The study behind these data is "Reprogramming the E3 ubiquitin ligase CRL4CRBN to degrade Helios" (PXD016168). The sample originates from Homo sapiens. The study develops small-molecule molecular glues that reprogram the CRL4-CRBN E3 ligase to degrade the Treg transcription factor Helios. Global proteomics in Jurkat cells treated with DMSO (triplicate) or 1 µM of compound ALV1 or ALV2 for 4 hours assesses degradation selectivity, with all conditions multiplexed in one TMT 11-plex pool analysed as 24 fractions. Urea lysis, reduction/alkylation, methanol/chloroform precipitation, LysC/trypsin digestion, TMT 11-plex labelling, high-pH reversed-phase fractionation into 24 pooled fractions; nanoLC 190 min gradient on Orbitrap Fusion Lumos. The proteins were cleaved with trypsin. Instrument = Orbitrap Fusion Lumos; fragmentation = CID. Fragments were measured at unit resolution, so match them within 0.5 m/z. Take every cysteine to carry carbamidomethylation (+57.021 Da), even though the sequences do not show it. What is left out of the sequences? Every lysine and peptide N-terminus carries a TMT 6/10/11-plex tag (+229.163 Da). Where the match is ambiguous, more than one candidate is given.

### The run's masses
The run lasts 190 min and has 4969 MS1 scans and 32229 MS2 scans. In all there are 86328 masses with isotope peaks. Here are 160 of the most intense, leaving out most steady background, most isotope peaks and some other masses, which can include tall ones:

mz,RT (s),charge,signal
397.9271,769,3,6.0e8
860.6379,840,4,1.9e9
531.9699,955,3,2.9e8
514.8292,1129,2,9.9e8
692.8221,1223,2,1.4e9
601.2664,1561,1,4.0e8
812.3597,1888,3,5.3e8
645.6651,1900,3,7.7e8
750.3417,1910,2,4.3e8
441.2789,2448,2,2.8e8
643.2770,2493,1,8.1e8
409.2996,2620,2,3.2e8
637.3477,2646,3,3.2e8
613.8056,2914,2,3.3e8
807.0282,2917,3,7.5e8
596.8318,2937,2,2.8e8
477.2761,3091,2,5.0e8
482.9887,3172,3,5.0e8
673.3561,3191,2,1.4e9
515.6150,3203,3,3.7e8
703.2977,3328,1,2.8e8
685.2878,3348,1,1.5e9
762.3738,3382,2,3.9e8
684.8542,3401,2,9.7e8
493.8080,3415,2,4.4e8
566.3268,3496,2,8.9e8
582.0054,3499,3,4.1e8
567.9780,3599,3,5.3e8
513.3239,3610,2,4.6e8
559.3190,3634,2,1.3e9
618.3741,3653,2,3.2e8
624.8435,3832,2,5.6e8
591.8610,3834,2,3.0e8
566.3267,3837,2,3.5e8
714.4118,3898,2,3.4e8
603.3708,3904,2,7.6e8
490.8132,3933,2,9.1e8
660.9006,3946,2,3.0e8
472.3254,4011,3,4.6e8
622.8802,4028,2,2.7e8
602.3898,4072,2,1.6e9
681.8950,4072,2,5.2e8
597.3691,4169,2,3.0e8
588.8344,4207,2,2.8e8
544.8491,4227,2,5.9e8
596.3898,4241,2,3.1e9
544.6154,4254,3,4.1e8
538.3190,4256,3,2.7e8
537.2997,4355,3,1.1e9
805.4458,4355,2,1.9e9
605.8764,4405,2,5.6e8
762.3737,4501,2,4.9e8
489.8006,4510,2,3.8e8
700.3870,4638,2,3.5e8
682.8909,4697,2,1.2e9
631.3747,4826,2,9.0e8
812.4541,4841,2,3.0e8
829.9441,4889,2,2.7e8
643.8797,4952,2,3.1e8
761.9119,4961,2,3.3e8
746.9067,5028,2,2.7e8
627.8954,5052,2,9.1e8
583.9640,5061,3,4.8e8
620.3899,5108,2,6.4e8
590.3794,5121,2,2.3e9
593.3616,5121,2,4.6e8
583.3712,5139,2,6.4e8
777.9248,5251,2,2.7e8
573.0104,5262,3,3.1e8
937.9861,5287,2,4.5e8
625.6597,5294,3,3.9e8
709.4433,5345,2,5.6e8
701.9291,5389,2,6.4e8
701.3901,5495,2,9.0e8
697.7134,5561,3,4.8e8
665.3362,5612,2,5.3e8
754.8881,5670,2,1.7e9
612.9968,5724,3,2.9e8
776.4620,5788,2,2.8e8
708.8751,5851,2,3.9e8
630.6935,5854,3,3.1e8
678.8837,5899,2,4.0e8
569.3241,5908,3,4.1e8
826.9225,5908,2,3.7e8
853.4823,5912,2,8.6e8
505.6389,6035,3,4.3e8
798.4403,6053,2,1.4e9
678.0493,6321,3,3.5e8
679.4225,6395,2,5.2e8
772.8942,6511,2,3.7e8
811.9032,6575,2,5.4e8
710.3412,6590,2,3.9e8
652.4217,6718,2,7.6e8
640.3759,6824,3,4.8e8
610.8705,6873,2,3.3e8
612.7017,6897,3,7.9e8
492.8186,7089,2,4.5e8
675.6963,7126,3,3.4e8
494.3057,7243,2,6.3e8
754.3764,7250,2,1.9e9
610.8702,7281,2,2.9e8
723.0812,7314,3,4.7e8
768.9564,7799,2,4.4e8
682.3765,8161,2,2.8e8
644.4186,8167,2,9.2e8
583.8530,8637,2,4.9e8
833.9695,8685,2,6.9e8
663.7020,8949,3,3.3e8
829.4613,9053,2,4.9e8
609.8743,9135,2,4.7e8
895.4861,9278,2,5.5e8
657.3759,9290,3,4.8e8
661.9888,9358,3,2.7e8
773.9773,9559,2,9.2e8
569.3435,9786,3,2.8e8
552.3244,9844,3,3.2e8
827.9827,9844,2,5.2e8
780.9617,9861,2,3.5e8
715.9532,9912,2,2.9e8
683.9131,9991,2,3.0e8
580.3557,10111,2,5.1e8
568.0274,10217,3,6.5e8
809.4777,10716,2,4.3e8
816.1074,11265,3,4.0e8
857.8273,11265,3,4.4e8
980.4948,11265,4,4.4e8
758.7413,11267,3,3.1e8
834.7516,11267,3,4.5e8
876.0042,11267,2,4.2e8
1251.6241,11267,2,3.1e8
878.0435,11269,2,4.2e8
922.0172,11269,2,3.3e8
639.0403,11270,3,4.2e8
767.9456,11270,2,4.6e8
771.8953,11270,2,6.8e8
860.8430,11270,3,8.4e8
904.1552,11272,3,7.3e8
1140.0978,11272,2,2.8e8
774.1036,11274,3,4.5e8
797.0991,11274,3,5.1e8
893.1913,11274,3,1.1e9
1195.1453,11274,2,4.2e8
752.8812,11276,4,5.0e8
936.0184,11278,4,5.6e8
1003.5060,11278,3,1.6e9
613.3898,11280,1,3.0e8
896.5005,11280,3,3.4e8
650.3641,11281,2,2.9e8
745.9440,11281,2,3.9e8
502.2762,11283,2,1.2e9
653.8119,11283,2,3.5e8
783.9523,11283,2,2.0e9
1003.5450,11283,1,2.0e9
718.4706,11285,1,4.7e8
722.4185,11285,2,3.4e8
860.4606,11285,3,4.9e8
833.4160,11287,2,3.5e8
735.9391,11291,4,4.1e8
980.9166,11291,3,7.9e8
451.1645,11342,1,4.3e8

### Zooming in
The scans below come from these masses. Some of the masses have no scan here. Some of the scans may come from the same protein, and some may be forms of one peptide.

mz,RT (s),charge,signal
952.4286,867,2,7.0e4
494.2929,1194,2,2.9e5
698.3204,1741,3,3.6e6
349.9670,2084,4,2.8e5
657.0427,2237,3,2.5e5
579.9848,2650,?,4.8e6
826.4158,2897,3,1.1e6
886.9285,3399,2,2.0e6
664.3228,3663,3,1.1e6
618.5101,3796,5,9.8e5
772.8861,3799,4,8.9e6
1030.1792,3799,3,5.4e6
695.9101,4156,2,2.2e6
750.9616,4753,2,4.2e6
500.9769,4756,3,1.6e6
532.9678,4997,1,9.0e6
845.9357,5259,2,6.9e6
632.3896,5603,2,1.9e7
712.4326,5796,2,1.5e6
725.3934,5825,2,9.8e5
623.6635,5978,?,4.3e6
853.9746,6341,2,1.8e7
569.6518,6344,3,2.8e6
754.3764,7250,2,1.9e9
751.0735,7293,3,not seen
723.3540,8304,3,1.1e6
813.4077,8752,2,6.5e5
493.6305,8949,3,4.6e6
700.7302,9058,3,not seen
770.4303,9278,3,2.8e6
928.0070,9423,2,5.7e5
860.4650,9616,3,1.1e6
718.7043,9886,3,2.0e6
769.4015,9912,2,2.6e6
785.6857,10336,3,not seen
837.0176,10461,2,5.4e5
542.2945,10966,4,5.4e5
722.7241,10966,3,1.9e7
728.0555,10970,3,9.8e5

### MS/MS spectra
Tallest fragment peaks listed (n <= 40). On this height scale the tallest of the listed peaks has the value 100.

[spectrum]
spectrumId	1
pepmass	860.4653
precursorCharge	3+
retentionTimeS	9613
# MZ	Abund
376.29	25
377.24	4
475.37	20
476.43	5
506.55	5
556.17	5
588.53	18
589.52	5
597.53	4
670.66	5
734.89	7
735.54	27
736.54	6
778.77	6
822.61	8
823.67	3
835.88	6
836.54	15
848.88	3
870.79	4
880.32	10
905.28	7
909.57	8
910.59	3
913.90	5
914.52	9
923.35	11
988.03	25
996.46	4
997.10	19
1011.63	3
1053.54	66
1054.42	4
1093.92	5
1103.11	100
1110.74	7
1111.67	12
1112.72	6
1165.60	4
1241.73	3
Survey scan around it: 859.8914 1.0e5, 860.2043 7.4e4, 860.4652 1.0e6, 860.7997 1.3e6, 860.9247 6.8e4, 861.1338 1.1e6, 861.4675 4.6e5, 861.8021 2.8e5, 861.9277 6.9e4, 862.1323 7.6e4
Peak labels: 735.54 -> y4 | 376.29 -> y1 | 475.37 -> y2 | 588.53 -> y3 | 1111.67 -> y8 | 923.35 -> b15(2+) | 909.57 -> y6 | 822.61 -> y5 | 734.89 -> b11(2+) | 1110.74 -> b8 | 736.54 -> y4 isotope | 835.88 -> b13(2+) | 1112.72 -> y8 isotope | 506.55 -> b7(2+) | 476.43 -> y2 isotope | 670.66 -> b10(2+) | 589.52 -> y3 isotope | 597.53 -> b9-H2O(2+) | 996.46 -> b16(2+) | 377.24 -> y1 isotope | 823.67 -> y5 isotope | 910.59 -> y6 isotope | 1011.63 -> b7
Likeliest peptide: LHDSVVMVTQESDSSFLVK
Assignment confidence: firm
From: Adipose-secreted signaling protein (ADISSP, Q9GZN8)

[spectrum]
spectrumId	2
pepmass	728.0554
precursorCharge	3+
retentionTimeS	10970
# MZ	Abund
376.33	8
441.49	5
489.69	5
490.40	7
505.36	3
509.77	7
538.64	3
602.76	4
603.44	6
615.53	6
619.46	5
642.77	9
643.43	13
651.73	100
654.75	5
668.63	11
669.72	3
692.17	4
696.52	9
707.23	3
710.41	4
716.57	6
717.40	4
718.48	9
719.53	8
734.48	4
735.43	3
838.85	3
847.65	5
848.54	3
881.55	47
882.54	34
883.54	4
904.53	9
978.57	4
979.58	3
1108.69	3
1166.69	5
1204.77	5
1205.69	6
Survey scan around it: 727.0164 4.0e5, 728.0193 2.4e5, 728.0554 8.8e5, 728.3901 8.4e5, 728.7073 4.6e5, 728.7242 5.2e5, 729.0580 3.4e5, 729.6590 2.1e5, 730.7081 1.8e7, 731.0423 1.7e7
Peak labels: 651.73 -> y9(2+) | 881.55 -> b5 | 882.54 -> b5 isotope | 668.63 -> b9(2+) | 642.77 -> y9-H2O(2+) or y9-NH3(2+) | 718.48 -> b4 | 376.33 -> y1 | 619.46 -> y3 | 1204.77 -> y8 | 847.65 -> y5 | 734.48 -> y4 | 978.57 -> b6 | 505.36 -> y2 | 848.54 -> y5 isotope | 735.43 -> y4 isotope
Likeliest peptide: IEVM(+15.99)YPPPYLDNEK
Assignment confidence: firm
From: T-cell-specific surface glycoprotein CD28 (CD28, P10747)

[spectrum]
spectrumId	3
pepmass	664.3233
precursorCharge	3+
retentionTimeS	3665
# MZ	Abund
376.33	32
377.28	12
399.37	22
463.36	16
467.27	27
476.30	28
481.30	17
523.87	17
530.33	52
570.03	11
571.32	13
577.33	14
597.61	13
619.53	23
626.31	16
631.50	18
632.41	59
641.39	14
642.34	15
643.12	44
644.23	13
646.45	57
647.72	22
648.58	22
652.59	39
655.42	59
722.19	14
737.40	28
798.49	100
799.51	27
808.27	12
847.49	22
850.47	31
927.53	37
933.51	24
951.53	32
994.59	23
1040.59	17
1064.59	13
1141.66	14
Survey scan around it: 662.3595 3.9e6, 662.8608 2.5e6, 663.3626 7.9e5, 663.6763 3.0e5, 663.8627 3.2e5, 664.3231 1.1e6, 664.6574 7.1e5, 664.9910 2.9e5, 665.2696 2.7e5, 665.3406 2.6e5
Peak labels: 798.49 -> y7 | 927.53 -> y8 | 951.53 -> b6 | 850.47 -> b5 | 737.40 -> b4 | 799.51 -> y7 isotope | 933.51 -> b6-H2O | 399.37 -> y3 | 481.30 -> y4-NH3 | 523.87 -> b7-H2O(2+) | 1040.59 -> y9 | 1141.66 -> y10 | 577.33 -> b3 | 571.32 -> y10(2+) | 1064.59 -> b7 | 597.61 -> b8(2+)
Likeliest peptide: TMDCITLEGDQVSHR
Assignment confidence: firm
From: Structural maintenance of chromosomes protein 3 (SMC3, Q9UQE7)

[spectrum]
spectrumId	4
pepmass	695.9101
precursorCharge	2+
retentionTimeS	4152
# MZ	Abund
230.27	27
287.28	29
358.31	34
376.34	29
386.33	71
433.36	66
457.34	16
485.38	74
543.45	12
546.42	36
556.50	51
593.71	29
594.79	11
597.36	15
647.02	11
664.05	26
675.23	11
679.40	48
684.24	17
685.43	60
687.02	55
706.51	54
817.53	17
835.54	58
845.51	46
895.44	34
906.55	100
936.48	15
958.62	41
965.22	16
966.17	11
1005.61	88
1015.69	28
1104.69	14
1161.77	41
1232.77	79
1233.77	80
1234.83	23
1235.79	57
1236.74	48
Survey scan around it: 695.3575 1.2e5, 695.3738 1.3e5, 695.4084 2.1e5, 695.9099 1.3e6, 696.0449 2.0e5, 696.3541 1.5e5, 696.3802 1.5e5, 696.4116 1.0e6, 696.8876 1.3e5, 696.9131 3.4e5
Peak labels: 906.55 -> y6 | 1005.61 -> y7 | 485.38 -> b3 | 386.33 -> b2 | 433.36 -> y2 | 685.43 -> b5 | 835.54 -> y5 | 687.02 -> parent-H2O(2+) | 706.51 -> y4 | 556.50 -> b4 | 845.51 -> b6 | 958.62 -> b7 | 546.42 -> y3 | 358.31 -> a2 | 287.28 -> b1 | 376.34 -> y1 | 1015.69 -> b8 | 817.53 -> y5-H2O or a6 | 457.34 -> a3 | 1104.69 -> y8
Likeliest peptide: GVVAECIGK
Assignment confidence: firm
From: Cullin-associated NEDD8-dissociated protein 2 (CAND2, O75155)

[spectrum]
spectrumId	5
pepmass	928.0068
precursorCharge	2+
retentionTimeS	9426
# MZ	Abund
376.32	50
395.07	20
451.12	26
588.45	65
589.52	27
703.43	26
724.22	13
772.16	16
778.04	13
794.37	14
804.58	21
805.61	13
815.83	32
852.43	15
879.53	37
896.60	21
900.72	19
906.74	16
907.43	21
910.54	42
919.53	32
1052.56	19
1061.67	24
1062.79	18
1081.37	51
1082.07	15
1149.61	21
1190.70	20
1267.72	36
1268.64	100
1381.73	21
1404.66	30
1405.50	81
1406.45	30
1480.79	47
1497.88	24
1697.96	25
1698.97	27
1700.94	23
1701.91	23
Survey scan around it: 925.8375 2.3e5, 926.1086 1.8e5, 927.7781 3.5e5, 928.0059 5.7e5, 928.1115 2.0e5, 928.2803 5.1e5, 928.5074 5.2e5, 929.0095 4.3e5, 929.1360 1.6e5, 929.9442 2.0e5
Peak labels: 588.45 -> y3 | 376.32 -> y1 | 1267.72 -> b10 | 589.52 -> y3 isotope | 703.43 -> y4 | 1061.67 -> y8 | 804.58 -> y5 | 1062.79 -> y8 isotope | 794.37 -> b5 | 805.61 -> y5 isotope
Likeliest peptide: EFCGAGSITDLVK
Assignment confidence: fair
From: Mitogen-activated protein kinase kinase kinase kinase 4 (MAP4K4, O95819), if the peptide is right

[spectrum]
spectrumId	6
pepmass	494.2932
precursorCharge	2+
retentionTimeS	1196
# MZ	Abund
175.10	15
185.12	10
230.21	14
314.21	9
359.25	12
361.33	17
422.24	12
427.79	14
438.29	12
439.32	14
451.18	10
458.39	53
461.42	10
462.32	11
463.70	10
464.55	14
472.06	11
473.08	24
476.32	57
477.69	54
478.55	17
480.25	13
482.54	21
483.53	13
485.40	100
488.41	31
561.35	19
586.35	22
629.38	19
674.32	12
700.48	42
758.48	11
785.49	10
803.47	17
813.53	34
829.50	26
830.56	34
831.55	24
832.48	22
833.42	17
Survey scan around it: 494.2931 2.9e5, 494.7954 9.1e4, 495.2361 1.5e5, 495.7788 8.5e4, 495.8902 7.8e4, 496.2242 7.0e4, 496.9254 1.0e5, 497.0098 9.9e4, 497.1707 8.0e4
Peak labels: 485.40 -> parent-H2O(2+) | 458.39 -> y4 | 700.48 -> b5 | 813.53 -> b6 | 629.38 -> y6 or b4 | 175.10 -> y1 | 359.25 -> b1 or y3 | 785.49 -> a6
Likeliest peptide: ENGVALR
Assignment confidence: tentative
Not ruled out: GQDVALR, speculative
More than one sequence is compatible with the scan.
From: 4'-phosphopantetheine phosphatase (PANK4, Q9NVE7), if the peptide is right

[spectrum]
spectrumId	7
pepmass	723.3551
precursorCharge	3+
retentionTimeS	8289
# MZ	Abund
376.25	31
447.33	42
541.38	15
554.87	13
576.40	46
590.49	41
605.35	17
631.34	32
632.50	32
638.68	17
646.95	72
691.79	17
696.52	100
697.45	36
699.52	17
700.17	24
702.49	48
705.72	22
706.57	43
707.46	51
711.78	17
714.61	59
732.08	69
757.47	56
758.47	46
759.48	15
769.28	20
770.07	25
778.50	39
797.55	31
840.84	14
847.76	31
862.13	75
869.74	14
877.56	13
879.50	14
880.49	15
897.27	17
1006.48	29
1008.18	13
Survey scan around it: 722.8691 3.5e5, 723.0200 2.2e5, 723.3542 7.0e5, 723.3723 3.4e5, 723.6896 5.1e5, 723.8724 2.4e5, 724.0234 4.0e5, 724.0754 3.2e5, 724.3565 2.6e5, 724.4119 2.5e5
Peak labels: no assignments
Likeliest peptide: none found

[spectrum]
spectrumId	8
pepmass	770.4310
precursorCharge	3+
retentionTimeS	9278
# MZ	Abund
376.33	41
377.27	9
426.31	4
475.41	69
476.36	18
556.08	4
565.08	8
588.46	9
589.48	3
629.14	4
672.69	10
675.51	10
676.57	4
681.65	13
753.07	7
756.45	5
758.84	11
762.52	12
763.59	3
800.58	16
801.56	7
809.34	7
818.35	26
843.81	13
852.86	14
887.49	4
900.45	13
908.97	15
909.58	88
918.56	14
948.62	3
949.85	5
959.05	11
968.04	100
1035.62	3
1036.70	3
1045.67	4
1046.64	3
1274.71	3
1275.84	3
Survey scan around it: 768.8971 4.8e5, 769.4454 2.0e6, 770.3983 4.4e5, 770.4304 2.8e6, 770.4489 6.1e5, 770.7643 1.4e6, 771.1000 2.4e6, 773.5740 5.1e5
Peak labels: 475.41 -> y2 | 376.33 -> y1 | 818.35 -> b14(2+) | 476.36 -> y2 isotope | 800.58 -> b6 | 908.97 -> b16-H2O(2+) | 681.65 -> b12(2+) | 762.52 -> y5 | 672.69 -> b12-H2O(2+) | 675.51 -> y4 | 588.46 -> y3 | 377.27 -> y1 isotope | 565.08 -> b10-H2O(2+) | 801.56 -> b6 isotope | 887.49 -> b7 | 676.57 -> y4 isotope | 1045.67 -> b9 | 426.31 -> b2 | 948.62 -> y6 | 589.48 -> y3 isotope | 1035.62 -> y7 | 1046.64 -> b9 isotope | 763.59 -> y5 isotope | 1275.84 -> b11 isotope | 1274.71 -> b11
Likeliest peptide: PVSSTVSGTTQSWSSLVK
Assignment confidence: firm
From: E3 ubiquitin-protein ligase HECTD1 (HECTD1, Q9ULT8)

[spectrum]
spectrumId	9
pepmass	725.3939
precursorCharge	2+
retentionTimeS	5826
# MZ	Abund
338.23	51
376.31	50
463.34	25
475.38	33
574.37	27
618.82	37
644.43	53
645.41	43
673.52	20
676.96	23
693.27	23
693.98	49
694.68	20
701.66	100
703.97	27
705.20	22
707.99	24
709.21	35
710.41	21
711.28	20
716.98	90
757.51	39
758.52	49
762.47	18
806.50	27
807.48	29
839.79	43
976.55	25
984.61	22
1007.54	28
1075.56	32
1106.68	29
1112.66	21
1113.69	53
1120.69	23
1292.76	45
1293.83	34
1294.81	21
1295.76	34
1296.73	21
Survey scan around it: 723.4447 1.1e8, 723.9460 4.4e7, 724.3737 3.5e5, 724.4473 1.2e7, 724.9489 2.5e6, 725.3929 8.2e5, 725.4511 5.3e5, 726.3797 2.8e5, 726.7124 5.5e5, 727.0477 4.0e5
Peak labels: 644.43 -> b4 | 338.23 -> y2 | 757.51 -> b5 | 806.50 -> y6 | 693.27 -> y5 | 1112.66 -> b8
Likeliest peptide: TLAELPEEYR
Assignment confidence: good
From: tRNA wybutosine-synthesizing protein 5 (TYW5, A2RUC4)

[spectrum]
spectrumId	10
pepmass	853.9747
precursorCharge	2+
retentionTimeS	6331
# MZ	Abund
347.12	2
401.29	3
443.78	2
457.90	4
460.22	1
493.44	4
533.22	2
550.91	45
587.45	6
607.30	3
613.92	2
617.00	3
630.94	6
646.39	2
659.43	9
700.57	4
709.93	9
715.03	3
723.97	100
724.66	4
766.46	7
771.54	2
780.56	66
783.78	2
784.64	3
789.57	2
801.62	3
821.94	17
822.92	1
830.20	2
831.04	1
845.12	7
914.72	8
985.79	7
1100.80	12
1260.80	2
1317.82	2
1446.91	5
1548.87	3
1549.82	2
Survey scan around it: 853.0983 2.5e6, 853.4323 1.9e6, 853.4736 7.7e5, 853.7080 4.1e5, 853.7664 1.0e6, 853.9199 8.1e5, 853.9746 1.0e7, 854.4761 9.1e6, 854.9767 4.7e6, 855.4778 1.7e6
Peak labels: 723.97 -> b9(2+) | 780.56 -> b10(2+) | 550.91 -> b6(2+) | 1100.80 -> b6 | 659.43 -> b8(2+) | 914.72 -> b4 | 985.79 -> b5 | 845.12 -> parent-H2O(2+) | 630.94 -> b7(2+) | 587.45 -> b1 | 1446.91 -> b9 | 493.44 -> b5(2+) | 700.57 -> b2 | 607.30 -> y5 | 801.62 -> b3 | 784.64 -> b3-NH3 | 1317.82 -> b8 | 1260.80 -> b7
Likeliest peptide: KITIADCGQ(+0.98)LE
Assignment confidence: firm
From: Peptidyl-prolyl cis-trans isomerase A (PPIA, P62937)

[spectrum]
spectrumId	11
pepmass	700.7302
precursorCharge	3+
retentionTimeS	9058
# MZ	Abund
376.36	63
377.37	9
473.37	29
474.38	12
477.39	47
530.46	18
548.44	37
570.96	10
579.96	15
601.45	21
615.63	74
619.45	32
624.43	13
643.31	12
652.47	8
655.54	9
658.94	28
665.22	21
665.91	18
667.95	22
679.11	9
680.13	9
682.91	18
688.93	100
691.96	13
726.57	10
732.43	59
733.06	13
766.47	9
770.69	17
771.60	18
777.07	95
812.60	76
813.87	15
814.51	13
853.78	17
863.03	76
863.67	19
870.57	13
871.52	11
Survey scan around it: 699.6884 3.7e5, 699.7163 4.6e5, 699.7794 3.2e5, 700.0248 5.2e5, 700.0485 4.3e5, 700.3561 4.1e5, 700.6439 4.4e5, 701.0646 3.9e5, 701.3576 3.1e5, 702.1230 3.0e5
Peak labels: 777.07 -> b13(2+) | 812.60 -> b14(2+) | 863.03 -> b15(2+) | 615.63 -> b10-H2O(2+) | 376.36 -> y1 | 732.43 -> b12-H2O(2+) | 477.39 -> y2 | 548.44 -> y3 | 619.45 -> y4 | 658.94 -> b11-H2O(2+) | 667.95 -> b11(2+) | 601.45 -> y4-H2O | 530.46 -> y3-H2O | 579.96 -> b9-H2O(2+) | 624.43 -> b10(2+) | 726.57 -> b5 | 377.37 -> y1 isotope | 766.47 -> y5
Likeliest peptide: SAQPITFTTASFAATK
Assignment confidence: good
From: Protein Tob2 (TOB2, Q14106)

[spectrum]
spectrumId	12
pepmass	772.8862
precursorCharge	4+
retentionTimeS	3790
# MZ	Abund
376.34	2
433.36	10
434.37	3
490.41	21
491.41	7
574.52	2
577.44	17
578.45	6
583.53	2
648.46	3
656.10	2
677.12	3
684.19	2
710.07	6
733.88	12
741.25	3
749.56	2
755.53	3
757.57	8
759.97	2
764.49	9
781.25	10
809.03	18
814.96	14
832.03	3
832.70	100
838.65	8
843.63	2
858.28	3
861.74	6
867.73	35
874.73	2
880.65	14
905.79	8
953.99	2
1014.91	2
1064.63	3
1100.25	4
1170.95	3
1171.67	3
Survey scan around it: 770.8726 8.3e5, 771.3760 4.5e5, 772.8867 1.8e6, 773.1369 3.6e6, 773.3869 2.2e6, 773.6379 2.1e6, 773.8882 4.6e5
Peak labels: 490.41 -> y3 | 577.44 -> y4 | 433.36 -> y2 | 491.41 -> y3 isotope | 578.45 -> y4 isotope | 434.37 -> y2 isotope | 648.46 -> y5 | 741.25 -> b18(2+) | 1170.95 -> b29(2+) | 376.34 -> y1 | 749.56 -> y6
Likeliest peptide: HGGGGGGGSGPSAGSGGGGFGGSAAVAAATASGGK
Assignment confidence: good
From: Polycomb protein SUZ12 (SUZ12, Q15022)

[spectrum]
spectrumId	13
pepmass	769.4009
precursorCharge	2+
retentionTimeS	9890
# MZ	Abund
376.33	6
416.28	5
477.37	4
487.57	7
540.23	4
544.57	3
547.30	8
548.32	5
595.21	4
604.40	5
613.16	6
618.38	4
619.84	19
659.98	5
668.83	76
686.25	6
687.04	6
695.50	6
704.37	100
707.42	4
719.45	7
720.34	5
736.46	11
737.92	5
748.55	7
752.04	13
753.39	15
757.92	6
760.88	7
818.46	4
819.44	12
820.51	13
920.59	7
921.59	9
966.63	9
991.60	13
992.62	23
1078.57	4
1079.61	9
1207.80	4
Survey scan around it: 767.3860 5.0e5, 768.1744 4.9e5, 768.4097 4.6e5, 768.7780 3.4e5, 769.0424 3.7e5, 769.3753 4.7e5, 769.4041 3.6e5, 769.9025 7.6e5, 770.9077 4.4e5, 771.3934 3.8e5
Peak labels: 991.60 -> b7 | 819.44 -> b5 | 547.30 -> y5 | 719.45 -> y7 | 920.59 -> b6 | 618.38 -> y6 | 1078.57 -> b8
Likeliest peptide: AEEFLTASQEAL
Assignment confidence: fair
From: Serine/threonine-protein phosphatase 2A 56 kDa regulatory subunit delta isoform (PPP2R5D, Q14738), if the peptide is right

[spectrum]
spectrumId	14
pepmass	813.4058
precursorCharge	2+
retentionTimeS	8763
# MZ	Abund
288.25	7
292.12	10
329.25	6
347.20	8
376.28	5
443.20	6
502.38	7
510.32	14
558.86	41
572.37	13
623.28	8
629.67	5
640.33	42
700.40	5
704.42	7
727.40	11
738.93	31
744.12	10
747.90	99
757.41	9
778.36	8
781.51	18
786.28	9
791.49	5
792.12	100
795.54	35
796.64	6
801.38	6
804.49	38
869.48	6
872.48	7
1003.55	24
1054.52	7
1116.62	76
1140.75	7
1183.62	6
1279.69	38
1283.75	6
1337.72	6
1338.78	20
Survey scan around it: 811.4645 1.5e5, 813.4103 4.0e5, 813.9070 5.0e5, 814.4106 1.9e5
Peak labels: 1116.62 -> b8 | 1279.69 -> b9 | 804.49 -> parent-H2O(2+) | 1003.55 -> b7 | 510.32 -> y4 | 572.37 -> b3 | 757.41 -> b5 | 347.20 -> y3 | 623.28 -> y5 | 872.48 -> b6 | 1054.52 -> y9 | 443.20 -> b2 | 329.25 -> y3-H2O | 869.48 -> y7 | 1183.62 -> y10
Likeliest peptide: NVEGQDMLYQSL
Assignment confidence: firm
From: AP-1 complex subunit beta-1 (AP1B1, Q10567) (or a close relative)

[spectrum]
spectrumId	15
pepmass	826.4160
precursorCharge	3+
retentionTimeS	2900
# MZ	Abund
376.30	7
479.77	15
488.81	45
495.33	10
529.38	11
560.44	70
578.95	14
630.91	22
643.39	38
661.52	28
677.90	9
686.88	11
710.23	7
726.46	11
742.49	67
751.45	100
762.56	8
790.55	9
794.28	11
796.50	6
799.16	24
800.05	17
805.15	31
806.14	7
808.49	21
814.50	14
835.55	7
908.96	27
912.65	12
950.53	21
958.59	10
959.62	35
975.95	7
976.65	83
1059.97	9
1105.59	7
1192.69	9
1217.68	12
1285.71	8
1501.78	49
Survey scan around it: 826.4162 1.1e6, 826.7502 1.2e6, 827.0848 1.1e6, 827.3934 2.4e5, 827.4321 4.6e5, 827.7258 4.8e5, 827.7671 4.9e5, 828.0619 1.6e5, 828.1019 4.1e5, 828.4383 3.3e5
Peak labels: 751.45 -> b11(2+) | 976.65 -> y7 | 560.44 -> y3 | 742.49 -> b11-H2O(2+) | 1501.78 -> b11 | 488.81 -> y7(2+) | 643.39 -> b9(2+) | 959.62 -> b15(2+) | 661.52 -> y4 | 908.96 -> b14(2+) | 808.49 -> y5 | 950.53 -> b15-H2O(2+) | 578.95 -> b8(2+) | 686.88 -> b10(2+) | 529.38 -> b7(2+) | 958.59 -> y7-H2O | 677.90 -> b10-H2O(2+) | 1192.69 -> y9 | 790.55 -> y5-H2O | 1285.71 -> b9 | 376.30 -> y1 | 835.55 -> b13(2+) | 1105.59 -> y8
Likeliest peptide: TM(+15.99)IVHDDVESEPAM(+15.99)TPSK
Assignment confidence: firm
From: Mitogen-activated protein kinase kinase kinase kinase 4 (MAP4K4, O95819)

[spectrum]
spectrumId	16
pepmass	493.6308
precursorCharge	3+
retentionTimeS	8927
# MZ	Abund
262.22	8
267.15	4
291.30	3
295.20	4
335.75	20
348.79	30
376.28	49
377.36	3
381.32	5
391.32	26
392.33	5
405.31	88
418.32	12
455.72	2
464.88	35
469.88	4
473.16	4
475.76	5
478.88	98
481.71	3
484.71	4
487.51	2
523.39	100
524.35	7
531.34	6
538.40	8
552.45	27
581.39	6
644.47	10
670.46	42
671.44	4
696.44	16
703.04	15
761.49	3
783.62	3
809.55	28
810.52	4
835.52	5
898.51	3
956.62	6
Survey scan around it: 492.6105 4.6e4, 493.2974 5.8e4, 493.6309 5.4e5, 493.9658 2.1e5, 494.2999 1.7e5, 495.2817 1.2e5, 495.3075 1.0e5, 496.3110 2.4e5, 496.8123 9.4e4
Peak labels: 523.39 -> y2 | 478.88 -> b6(2+) | 405.31 -> b5(2+) | 376.28 -> y1 | 670.46 -> y3 | 348.79 -> b4(2+) | 809.55 -> b5 | 552.45 -> b7(2+) | 335.75 -> y3(2+) | 696.44 -> b4 | 262.22 -> y2(2+) | 524.35 -> y2 isotope | 956.62 -> b6 | 581.39 -> b3 | 469.88 -> b6-H2O(2+) | 810.52 -> b5 isotope | 671.44 -> y3 isotope | 377.36 -> y1 isotope | 898.51 -> y5 | 291.30 -> b3(2+) | 783.62 -> y4
Likeliest peptide: HTLDIFFK
Assignment confidence: firm
From: DNA polymerase kappa (POLK, Q9UBT6)

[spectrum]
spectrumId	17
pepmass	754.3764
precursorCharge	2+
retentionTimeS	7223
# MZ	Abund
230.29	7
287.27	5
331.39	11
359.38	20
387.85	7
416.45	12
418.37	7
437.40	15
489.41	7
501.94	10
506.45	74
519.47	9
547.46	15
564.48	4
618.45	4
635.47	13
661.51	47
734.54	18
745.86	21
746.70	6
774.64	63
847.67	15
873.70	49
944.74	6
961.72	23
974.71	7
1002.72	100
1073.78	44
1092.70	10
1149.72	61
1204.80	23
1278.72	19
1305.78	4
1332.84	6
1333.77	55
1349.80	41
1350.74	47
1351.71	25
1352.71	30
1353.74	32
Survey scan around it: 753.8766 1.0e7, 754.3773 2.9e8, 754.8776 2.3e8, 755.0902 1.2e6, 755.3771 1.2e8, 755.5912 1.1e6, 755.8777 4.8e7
Peak labels: 1002.72 -> b7 | 506.45 -> y4 | 774.64 -> b5 | 1149.72 -> y10 | 1333.77 -> b10 | 873.70 -> b6 | 661.51 -> b4 | 1073.78 -> b8 | 961.72 -> y8 | 1204.80 -> b9 | 745.86 -> parent-H2O(2+) | 359.38 -> b1 | 734.54 -> y6 | 547.46 -> b3 | 847.67 -> y7 | 635.47 -> y5 | 416.45 -> b2 | 331.39 -> a1 | 1092.70 -> y9 | 519.47 -> a3 | 418.37 -> y3-NH3 | 974.71 -> a7 | 489.41 -> y4-NH3 | 944.74 -> y8-NH3 | 287.27 -> y2-NH3 | 618.45 -> y5-NH3 | 1305.78 -> a10
Likeliest peptide: EGMNIVEAMER
Assignment confidence: firm
From: Peptidyl-prolyl cis-trans isomerase A (PPIA, P62937)

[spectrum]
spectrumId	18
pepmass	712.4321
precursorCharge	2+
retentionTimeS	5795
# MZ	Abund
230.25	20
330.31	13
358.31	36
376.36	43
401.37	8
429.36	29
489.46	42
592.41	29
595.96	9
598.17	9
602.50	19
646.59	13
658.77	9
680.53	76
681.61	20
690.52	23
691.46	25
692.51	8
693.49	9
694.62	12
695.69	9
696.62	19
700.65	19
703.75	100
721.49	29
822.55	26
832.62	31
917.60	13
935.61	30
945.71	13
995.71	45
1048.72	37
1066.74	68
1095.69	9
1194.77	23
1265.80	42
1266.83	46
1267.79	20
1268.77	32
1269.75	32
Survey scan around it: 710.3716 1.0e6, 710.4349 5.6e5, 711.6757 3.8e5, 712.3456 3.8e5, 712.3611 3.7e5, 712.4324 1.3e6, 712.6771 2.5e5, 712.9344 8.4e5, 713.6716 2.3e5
Peak labels: 703.75 -> parent-H2O(2+) | 1066.74 -> y7 | 995.71 -> y6 | 376.36 -> y1 | 489.46 -> y2 | 1048.72 -> b7 | 358.31 -> b1 | 832.62 -> y5 | 935.61 -> b6 | 429.36 -> b2 | 721.49 -> b4 | 592.41 -> b3 | 822.55 -> b5 | 602.50 -> y3 | 330.31 -> a1 | 917.60 -> b6-H2O | 693.49 -> a4 | 401.37 -> a2
Likeliest peptide: QAYETILK
Assignment confidence: firm
From: AP-1 complex subunit beta-1 (AP1B1, Q10567)

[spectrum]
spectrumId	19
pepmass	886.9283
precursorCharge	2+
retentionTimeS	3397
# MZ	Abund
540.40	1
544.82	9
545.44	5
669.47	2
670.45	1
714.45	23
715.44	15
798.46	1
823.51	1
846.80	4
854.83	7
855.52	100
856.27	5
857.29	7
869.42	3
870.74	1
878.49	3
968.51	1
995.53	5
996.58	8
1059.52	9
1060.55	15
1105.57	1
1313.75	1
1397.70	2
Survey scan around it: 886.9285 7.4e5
Peak labels: 714.45 -> y8 | 1059.52 -> b6 | 540.40 -> b2
Likeliest peptide: FYEQM(+15.99)N(+0.98)GPVAGASR
Assignment confidence: tentative
Not ruled out: FYEQ(+0.98)M(+15.99)NGPVAGASR, speculative
Positional isomers that this scan does not fully resolve.
From: Elongation factor 1-delta (EEF1D, P29692), if the peptide is right

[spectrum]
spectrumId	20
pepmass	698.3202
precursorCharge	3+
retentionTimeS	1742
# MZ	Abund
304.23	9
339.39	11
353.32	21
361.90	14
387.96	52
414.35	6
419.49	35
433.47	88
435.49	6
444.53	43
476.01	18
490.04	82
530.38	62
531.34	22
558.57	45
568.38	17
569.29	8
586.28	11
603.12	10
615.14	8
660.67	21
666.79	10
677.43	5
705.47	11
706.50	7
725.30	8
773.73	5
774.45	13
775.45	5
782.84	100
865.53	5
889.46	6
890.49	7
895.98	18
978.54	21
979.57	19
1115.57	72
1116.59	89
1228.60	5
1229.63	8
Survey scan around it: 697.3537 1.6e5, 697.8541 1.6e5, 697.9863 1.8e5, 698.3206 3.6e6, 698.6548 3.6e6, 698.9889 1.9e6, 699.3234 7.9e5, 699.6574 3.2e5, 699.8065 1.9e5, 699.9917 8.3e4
Peak labels: 782.84 -> b12(2+) | 433.47 -> b6(2+) or y3 | 490.04 -> b7(2+) | 1115.57 -> y9 | 530.38 -> y4 | 387.96 -> y6(2+) | 558.57 -> y9(2+) | 531.34 -> y4 isotope | 660.67 -> b10(2+) | 978.54 -> b7 | 353.32 -> b5(2+) | 568.38 -> b4 | 774.45 -> y6 | 705.47 -> b5 | 603.12 -> b9(2+) | 304.23 -> y2 | 615.14 -> y10(2+) | 569.29 -> b4 isotope | 889.46 -> y7 | 414.35 -> b2 | 1228.60 -> y10 | 865.53 -> b6 | 677.43 -> a5 | 775.45 -> y6 isotope
Likeliest peptide: PSPGHCLPEDEDPEER
Assignment confidence: firm
From: RNA polymerase II-associated protein 1 (RPAP1, Q9BWH6)

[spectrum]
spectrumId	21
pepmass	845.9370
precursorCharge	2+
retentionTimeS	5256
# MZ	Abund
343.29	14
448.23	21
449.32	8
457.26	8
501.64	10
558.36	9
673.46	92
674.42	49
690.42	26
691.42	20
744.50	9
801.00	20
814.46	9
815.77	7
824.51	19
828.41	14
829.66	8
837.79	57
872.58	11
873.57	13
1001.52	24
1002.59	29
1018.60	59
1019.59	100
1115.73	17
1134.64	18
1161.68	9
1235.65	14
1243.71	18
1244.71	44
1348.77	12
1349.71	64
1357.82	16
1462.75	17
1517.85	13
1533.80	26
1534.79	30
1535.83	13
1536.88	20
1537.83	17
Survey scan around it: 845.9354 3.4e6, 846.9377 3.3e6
Peak labels: 673.46 -> b4 | 1018.60 -> y8 | 837.79 -> parent-NH3(2+) | 674.42 -> b4 isotope | 690.42 -> y5 | 1001.52 -> b7 | 448.23 -> y3 | 1243.71 -> b9 | 343.29 -> b1 | 1348.77 -> y11 | 872.58 -> b6 | 744.50 -> b5 | 558.36 -> b3 | 457.26 -> b2 | 449.32 -> y3 isotope
Likeliest peptide: INTDAQELELCR
Assignment confidence: firm
From: Isoform 2 of Protein furry homolog-like (FRYL, O94915-2)

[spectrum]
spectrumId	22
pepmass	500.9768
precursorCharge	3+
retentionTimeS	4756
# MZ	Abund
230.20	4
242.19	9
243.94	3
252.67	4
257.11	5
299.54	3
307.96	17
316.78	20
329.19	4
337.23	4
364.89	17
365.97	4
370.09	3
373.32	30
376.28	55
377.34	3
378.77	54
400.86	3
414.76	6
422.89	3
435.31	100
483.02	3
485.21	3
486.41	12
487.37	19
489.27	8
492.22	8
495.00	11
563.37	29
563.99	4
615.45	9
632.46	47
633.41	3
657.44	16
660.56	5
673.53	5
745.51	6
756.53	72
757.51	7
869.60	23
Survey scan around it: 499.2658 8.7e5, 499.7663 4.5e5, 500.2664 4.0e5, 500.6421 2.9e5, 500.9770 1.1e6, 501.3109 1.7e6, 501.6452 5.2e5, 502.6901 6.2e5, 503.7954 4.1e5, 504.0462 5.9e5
Peak labels: 435.31 -> b6(2+) | 756.53 -> b5 | 376.28 -> y1 | 378.77 -> b5(2+) | 632.46 -> y3 | 373.32 -> y4(2+) | 563.37 -> b8(2+) | 869.60 -> b6 | 316.78 -> y3(2+) | 657.44 -> b4 | 486.41 -> y2-H2O | 495.00 -> parent-H2O(3+) | 615.45 -> y3-NH3 | 757.51 -> b5 isotope | 745.51 -> y4 | 633.41 -> y3 isotope | 422.89 -> y5(2+) | 377.34 -> y1 isotope
Likeliest peptide: VAEQVLQQK
Assignment confidence: firm
From: Interferon-induced 35 kDa protein (IFI35, P80217)

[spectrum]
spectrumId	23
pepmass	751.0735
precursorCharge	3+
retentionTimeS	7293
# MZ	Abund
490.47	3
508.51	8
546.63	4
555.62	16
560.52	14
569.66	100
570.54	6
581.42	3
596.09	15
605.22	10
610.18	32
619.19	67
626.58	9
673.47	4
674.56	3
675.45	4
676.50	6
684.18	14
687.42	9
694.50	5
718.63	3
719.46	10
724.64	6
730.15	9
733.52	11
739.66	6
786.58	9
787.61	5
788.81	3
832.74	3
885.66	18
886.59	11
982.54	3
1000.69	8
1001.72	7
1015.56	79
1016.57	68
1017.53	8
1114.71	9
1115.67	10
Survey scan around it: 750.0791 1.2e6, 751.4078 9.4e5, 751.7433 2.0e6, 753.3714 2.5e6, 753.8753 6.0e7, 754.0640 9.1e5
Peak labels: 569.66 -> b9(2+) | 1015.56 -> y8 | 619.19 -> b10(2+) | 610.18 -> b10-H2O(2+) | 885.66 -> b7 | 560.52 -> b9-H2O(2+) | 684.18 -> y11(2+) | 886.59 -> b7 isotope | 733.52 -> y12(2+) | 786.58 -> b6 | 1114.71 -> y9 | 626.58 -> y10(2+) | 508.51 -> y8(2+) | 1000.69 -> b8 | 1001.72 -> b8 isotope | 676.50 -> y5 | 787.61 -> b6 isotope | 673.47 -> b5
Likeliest peptide: TVVSGLVN(+0.98)HVPLEQMQNR
Assignment confidence: good
From: Aminoacyl tRNA synthase complex-interacting multifunctional protein 1 (AIMP1, Q12904)

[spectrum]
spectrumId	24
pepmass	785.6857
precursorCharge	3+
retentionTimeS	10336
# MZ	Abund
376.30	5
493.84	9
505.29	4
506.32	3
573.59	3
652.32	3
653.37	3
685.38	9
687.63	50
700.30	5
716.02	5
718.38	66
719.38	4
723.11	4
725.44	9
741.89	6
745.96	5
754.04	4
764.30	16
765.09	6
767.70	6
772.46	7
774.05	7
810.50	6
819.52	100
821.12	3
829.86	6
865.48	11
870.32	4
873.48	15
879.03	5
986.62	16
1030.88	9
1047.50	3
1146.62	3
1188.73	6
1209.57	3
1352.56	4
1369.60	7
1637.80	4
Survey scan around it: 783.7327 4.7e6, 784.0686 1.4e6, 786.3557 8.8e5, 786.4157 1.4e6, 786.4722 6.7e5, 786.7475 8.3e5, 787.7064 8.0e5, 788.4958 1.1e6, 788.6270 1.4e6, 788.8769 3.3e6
Peak labels: 819.52 -> b12(2+) | 718.38 -> y6 | 687.63 -> b5 | 986.62 -> b7 | 873.48 -> b6 | 865.48 -> y7 | 493.84 -> b7(2+) | 685.38 -> y11(2+) | 1369.60 -> y11 | 810.50 -> b12-H2O(2+) | 741.89 -> y12(2+) | 745.96 -> b11(2+) | 700.30 -> y6-H2O | 719.38 -> y6 isotope | 1637.80 -> b12 | 1352.56 -> y11-NH3 | 870.32 -> y14(2+) | 1146.62 -> b8 | 1047.50 -> b16(2+) | 1209.57 -> y10
Likeliest peptide: TDLGAWLCDDNFPDDESR
Assignment confidence: good
From: E3 ubiquitin-protein ligase HECTD1 (HECTD1, Q9ULT8)

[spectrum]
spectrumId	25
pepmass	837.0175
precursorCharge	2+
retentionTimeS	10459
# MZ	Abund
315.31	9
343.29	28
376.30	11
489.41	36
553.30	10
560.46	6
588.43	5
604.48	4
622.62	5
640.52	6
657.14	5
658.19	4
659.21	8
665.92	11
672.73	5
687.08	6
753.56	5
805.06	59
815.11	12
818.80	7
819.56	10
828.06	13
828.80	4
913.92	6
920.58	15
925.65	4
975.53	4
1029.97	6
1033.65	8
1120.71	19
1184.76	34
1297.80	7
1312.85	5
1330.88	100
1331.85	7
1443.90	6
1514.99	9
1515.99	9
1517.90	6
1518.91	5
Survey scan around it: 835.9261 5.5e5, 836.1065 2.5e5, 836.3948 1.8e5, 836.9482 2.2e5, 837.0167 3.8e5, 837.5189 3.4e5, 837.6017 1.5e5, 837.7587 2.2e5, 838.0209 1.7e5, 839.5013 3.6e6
Peak labels: 1330.88 -> y10 | 489.41 -> y2 | 1184.76 -> b9 | 343.29 -> b1 | 1120.71 -> y8 | 920.58 -> y6 | 828.06 -> parent-H2O(2+) | 376.30 -> y1 | 665.92 -> y10(2+) | 553.30 -> b3 | 819.56 -> y5 | 315.31 -> a1 | 1033.65 -> y7 | 1331.85 -> y10 isotope | 1297.80 -> b10 | 640.52 -> b4 | 753.56 -> b5 | 1312.85 -> y10-H2O | 604.48 -> y3
Likeliest peptide: LPISLTNTDLK
Assignment confidence: firm
From: Mediator of RNA polymerase II transcription subunit 16 (MED16, Q9Y2X0)

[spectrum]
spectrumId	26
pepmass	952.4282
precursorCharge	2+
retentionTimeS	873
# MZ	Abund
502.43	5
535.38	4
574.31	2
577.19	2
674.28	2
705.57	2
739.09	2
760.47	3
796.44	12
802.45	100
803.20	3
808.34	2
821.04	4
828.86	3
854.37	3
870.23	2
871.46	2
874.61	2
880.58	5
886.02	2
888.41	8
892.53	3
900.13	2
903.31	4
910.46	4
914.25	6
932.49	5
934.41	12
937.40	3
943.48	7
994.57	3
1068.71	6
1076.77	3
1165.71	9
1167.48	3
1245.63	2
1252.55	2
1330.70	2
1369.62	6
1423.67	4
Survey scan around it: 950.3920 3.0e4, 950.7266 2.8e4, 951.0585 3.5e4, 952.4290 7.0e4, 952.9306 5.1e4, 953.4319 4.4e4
Peak labels: 1165.71 -> b13 | 943.48 -> parent-H2O(2+) | 910.46 -> b10 | 994.57 -> y13 | 892.53 -> b10-H2O | 1252.55 -> y17
Likeliest peptide: HGGGGGGGSGPSAGSGGGGFGGS
Assignment confidence: good
From: Polycomb protein SUZ12 (SUZ12, Q15022)

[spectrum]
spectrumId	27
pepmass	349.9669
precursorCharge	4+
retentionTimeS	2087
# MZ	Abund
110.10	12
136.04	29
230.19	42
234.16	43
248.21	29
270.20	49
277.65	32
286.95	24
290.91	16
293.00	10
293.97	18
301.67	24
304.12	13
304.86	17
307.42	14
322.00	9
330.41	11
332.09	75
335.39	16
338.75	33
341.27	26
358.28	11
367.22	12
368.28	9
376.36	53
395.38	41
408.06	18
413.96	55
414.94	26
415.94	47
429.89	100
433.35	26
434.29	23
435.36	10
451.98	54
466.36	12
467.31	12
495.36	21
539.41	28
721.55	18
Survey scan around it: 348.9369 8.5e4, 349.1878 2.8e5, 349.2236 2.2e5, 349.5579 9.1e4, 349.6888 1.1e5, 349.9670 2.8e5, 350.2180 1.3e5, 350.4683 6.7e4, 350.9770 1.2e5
Peak labels: 429.89 -> b5(2+) | 451.98 -> y5(2+) | 376.36 -> y1 | 270.20 -> y2(2+) | 395.38 -> y4(2+) | 338.75 -> y3(2+) | 248.21 -> b2(2+) | 136.04 -> imm(Y) | 539.41 -> y2 | 495.36 -> b2 | 721.55 -> b4 | 304.86 -> b3(2+) | 110.10 -> imm(H) | 358.28 -> b1
Likeliest peptide: QHLLHYK
Assignment confidence: firm
From: RNA polymerase II-associated protein 1 (RPAP1, Q9BWH6)

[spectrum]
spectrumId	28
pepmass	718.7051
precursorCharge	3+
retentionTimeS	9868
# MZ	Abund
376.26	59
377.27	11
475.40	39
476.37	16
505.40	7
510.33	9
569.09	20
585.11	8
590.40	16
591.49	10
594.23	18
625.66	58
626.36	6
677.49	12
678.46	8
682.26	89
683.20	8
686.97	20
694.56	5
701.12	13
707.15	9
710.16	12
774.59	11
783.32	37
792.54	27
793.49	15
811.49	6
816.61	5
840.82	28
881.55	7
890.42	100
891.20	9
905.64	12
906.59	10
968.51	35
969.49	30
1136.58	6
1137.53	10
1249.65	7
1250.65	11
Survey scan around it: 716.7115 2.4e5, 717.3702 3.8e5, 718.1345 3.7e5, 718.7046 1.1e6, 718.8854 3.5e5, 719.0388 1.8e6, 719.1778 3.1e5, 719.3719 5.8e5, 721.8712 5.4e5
Peak labels: 682.26 -> b10(2+) | 376.26 -> y1 | 625.66 -> b9(2+) | 475.40 -> y2 | 783.32 -> b12(2+) | 968.51 -> b6 | 840.82 -> b13(2+) | 792.54 -> y5 | 569.09 -> b8(2+) | 594.23 -> y9(2+) | 590.40 -> y3 | 476.37 -> y2 isotope | 793.49 -> y5 isotope | 677.49 -> y4 | 905.64 -> y6 | 377.27 -> y1 isotope | 585.11 -> y9-H2O(2+) | 1249.65 -> b9 | 1136.58 -> b8
Likeliest peptide: CPSCSFPALLDSDVK
Assignment confidence: firm
From: E3 ubiquitin-protein ligase RNF216 (RNF216, Q9NWF9)

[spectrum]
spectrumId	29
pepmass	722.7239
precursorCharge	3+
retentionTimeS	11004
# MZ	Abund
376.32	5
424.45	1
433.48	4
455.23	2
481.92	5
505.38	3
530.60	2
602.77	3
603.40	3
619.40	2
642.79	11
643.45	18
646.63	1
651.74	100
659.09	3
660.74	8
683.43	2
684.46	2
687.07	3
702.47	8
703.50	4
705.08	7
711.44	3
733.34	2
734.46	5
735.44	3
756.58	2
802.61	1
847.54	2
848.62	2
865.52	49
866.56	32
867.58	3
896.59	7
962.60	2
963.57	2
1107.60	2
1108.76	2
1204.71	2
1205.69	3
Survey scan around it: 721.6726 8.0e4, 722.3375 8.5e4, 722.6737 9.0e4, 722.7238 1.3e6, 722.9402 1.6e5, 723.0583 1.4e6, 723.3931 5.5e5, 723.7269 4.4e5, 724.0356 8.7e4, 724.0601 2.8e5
Relative to scan 2, the neutral mass is about 15.99 Da lighter. Recurring here: that scan's y1, y2, y3, y4, y8 and y9(2+). Shifted by that mass, divided by the ion's charge: scan 2's b4 to 702.47, b5 to 865.52, b6 to 962.60, b9(2+) to 660.74.
Peak labels: 651.74 -> y9(2+) | 865.52 -> b5 | 866.56 -> b5 isotope | 642.79 -> y9-NH3(2+) or y9-H2O(2+) | 660.74 -> b9(2+) | 702.47 -> b4 | 734.46 -> y4 | 376.32 -> y1 | 703.50 -> b4 isotope | 505.38 -> y2 | 602.77 -> y8(2+) | 735.44 -> y4 isotope | 1204.71 -> y8 | 619.40 -> y3 | 1107.60 -> y7 | 962.60 -> b6
Likeliest peptide: IEVMYPPPYLDNEK
Assignment confidence: firm
From: T-cell-specific surface glycoprotein CD28 (CD28, P10747)

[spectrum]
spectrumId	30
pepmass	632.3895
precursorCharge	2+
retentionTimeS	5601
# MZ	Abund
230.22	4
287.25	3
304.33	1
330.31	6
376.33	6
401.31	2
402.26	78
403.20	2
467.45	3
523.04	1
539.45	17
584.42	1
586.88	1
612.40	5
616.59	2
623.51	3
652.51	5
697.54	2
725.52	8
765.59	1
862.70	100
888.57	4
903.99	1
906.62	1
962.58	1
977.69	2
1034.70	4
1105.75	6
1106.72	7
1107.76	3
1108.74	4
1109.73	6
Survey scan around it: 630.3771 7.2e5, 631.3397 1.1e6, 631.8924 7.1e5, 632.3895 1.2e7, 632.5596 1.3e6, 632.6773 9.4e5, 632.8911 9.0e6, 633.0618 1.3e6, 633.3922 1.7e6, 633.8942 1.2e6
Peak labels: 862.70 -> y5 | 402.26 -> b2 | 539.45 -> y2 | 725.52 -> b5 | 376.33 -> y1 | 652.51 -> y3 | 612.40 -> b4 | 888.57 -> b6 | 623.51 -> parent-H2O(2+) | 287.25 -> b1 | 697.54 -> a5 | 403.20 -> b2 isotope
Likeliest peptide: GDPLIYK
Assignment confidence: firm
From: AP-4 complex subunit mu-1 (AP4M1, O00189)

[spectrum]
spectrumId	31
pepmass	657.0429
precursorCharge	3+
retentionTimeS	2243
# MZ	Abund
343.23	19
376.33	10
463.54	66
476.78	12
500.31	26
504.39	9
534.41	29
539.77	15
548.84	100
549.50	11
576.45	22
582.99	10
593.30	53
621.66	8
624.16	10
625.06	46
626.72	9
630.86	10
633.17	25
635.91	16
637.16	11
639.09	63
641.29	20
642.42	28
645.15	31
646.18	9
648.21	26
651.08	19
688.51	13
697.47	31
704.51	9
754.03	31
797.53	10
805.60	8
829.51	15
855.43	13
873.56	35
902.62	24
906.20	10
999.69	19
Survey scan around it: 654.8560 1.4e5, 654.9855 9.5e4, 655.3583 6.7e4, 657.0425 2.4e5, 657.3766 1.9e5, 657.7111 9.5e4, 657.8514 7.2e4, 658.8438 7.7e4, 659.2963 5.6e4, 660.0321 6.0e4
Peak labels: 548.84 -> y8(2+) | 463.54 -> y2 | 873.56 -> b6 | 754.03 -> b12(2+) | 697.47 -> b11(2+) | 534.41 -> b8(2+) | 500.31 -> y7(2+) | 902.62 -> y6 | 576.45 -> y3 | 343.23 -> b4(2+) | 651.08 -> parent-H2O(3+) | 999.69 -> y7 | 855.43 -> b6-H2O | 688.51 -> b11-H2O(2+) | 476.78 -> b7-H2O(2+) | 797.53 -> b13(2+) | 376.33 -> y1 | 582.99 -> b9(2+) | 704.51 -> y4 | 805.60 -> y5
Likeliest peptide: RPSN(+0.98)STPPPTQLSK
Assignment confidence: good
From: Serine/threonine-protein phosphatase 2A 56 kDa regulatory subunit delta isoform (PPP2R5D, Q14738)

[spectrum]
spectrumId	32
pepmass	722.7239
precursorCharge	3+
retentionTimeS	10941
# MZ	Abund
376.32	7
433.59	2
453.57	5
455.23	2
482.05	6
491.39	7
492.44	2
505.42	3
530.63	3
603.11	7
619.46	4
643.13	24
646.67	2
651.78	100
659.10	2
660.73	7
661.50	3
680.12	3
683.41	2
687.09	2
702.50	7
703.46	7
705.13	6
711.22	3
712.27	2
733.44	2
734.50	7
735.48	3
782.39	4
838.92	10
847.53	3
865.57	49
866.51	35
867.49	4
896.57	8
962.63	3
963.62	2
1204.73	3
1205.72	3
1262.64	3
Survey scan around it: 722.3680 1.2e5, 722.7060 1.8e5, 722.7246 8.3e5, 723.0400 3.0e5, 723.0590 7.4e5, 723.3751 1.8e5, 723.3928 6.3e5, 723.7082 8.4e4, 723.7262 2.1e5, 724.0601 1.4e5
The same precursor as scan 29. The peaks in common include that scan's b6, y1, y2, y3, y4, y8, y8(2+) and y9(2+).
Peak labels: 651.78 -> y9(2+) | 865.57 -> b5 | 866.51 -> b5 isotope | 643.13 -> y9-NH3(2+) | 838.92 -> y12-H2O(2+) | 603.11 -> y8(2+) | 376.32 -> y1 | 702.50 -> b4 | 734.50 -> y4 | 619.46 -> y3 | 735.48 -> y4 isotope | 1204.73 -> y8 | 962.63 -> b6 | 505.42 -> y2
Likeliest peptide: IEVMYPPPYLDNEK
Assignment confidence: firm
From: T-cell-specific surface glycoprotein CD28 (CD28, P10747)

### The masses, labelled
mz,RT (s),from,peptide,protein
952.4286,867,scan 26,HGGGGGGGSGPSAGSGGGGFGGS,SUZ12
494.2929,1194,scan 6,ENGVALR (uncertain),"PANK4, if the peptide is right"
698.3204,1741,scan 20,PSPGHCLPEDEDPEER,RPAP1
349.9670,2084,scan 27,QHLLHYK,RPAP1
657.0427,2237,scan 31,RPSN(+0.98)STPPPTQLSK,PPP2R5D
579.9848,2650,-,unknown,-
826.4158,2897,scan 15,TM(+15.99)IVHDDVESEPAM(+15.99)TPSK,MAP4K4
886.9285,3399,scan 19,FYEQM(+15.99)N(+0.98)GPVAGASR (uncertain),"EEF1D, if the peptide is right"
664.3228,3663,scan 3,TMDCITLEGDQVSHR,SMC3
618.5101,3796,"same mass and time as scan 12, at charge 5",HGGGGGGGSGPSAGSGGGGFGGSAAVAAATASGGK,SUZ12
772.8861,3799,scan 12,HGGGGGGGSGPSAGSGGGGFGGSAAVAAATASGGK,SUZ12
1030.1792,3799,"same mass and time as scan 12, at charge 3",HGGGGGGGSGPSAGSGGGGFGGSAAVAAATASGGK,SUZ12
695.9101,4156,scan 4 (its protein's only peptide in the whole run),GVVAECIGK,CAND2 (rests on one peptide)
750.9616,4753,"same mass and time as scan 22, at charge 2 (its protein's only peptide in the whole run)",VAEQVLQQK,IFI35 (rests on one peptide)
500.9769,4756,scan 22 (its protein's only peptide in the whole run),VAEQVLQQK,IFI35 (rests on one peptide)
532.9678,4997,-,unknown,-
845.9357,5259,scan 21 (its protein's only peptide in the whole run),INTDAQELELCR,FRYL (rests on one peptide)
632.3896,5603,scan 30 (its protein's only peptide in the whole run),GDPLIYK,AP4M1 (rests on one peptide)
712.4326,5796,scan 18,QAYETILK,AP1B1
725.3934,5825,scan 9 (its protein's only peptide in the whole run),TLAELPEEYR,TYW5 (rests on one peptide)
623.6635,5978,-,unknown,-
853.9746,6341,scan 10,KITIADCGQ(+0.98)LE,PPIA
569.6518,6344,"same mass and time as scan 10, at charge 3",KITIADCGQ(+0.98)LE,PPIA
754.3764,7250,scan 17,EGMNIVEAMER,PPIA
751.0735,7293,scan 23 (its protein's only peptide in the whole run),TVVSGLVN(+0.98)HVPLEQMQNR,AIMP1 (rests on one peptide)
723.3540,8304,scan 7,unknown,-
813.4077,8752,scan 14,NVEGQDMLYQSL,AP1B1 (or a close relative)
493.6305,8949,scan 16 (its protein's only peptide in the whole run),HTLDIFFK,POLK (rests on one peptide)
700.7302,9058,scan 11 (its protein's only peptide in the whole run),SAQPITFTTASFAATK,TOB2 (rests on one peptide)
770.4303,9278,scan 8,PVSSTVSGTTQSWSSLVK,HECTD1
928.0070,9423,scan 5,EFCGAGSITDLVK (uncertain),"MAP4K4, if the peptide is right"
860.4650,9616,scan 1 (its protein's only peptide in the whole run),LHDSVVMVTQESDSSFLVK,ADISSP (rests on one peptide)
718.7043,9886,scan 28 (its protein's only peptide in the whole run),CPSCSFPALLDSDVK,RNF216 (rests on one peptide)
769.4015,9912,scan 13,AEEFLTASQEAL (uncertain),"PPP2R5D, if the peptide is right"
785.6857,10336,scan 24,TDLGAWLCDDNFPDDESR,HECTD1
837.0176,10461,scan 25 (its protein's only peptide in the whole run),LPISLTNTDLK,MED16 (rests on one peptide)
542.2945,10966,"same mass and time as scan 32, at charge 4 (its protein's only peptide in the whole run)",IEVMYPPPYLDNEK,CD28 (rests on one peptide)
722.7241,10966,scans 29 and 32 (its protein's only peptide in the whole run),IEVMYPPPYLDNEK,CD28 (rests on one peptide)
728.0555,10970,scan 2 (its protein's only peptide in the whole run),IEVM(+15.99)YPPPYLDNEK,CD28 (rests on one peptide)

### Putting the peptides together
- Scans 8 and 24: 2 peptides of E3 ubiquitin-protein ligase HECTD1 (HECTD1, Q9ULT8). These scans cover residues 1348-1365 and 2188-2205 of its 2610 residues.
- Scans 10 and 17: 2 peptides of Peptidyl-prolyl cis-trans isomerase A (PPIA, P62937). These scans cover residues 134-144 and 155-165 of its 165 residues.
- Scans 12 and 26: 2 peptides of Polycomb protein SUZ12 (SUZ12, Q15022). These scans cover residues 6-40 of its 739 residues.
- Scans 14 and 18: 2 peptides of AP-1 complex subunit beta-1 (AP1B1, Q10567). These scans cover residues 889-900 and 941-948 of its 949 residues. 1 of the peptides could also come from a close relative.
- Scans 20 and 27: 2 peptides of RNA polymerase II-associated protein 1 (RPAP1, Q9BWH6). These scans cover residues 79-94 and 1348-1354 of its 1393 residues.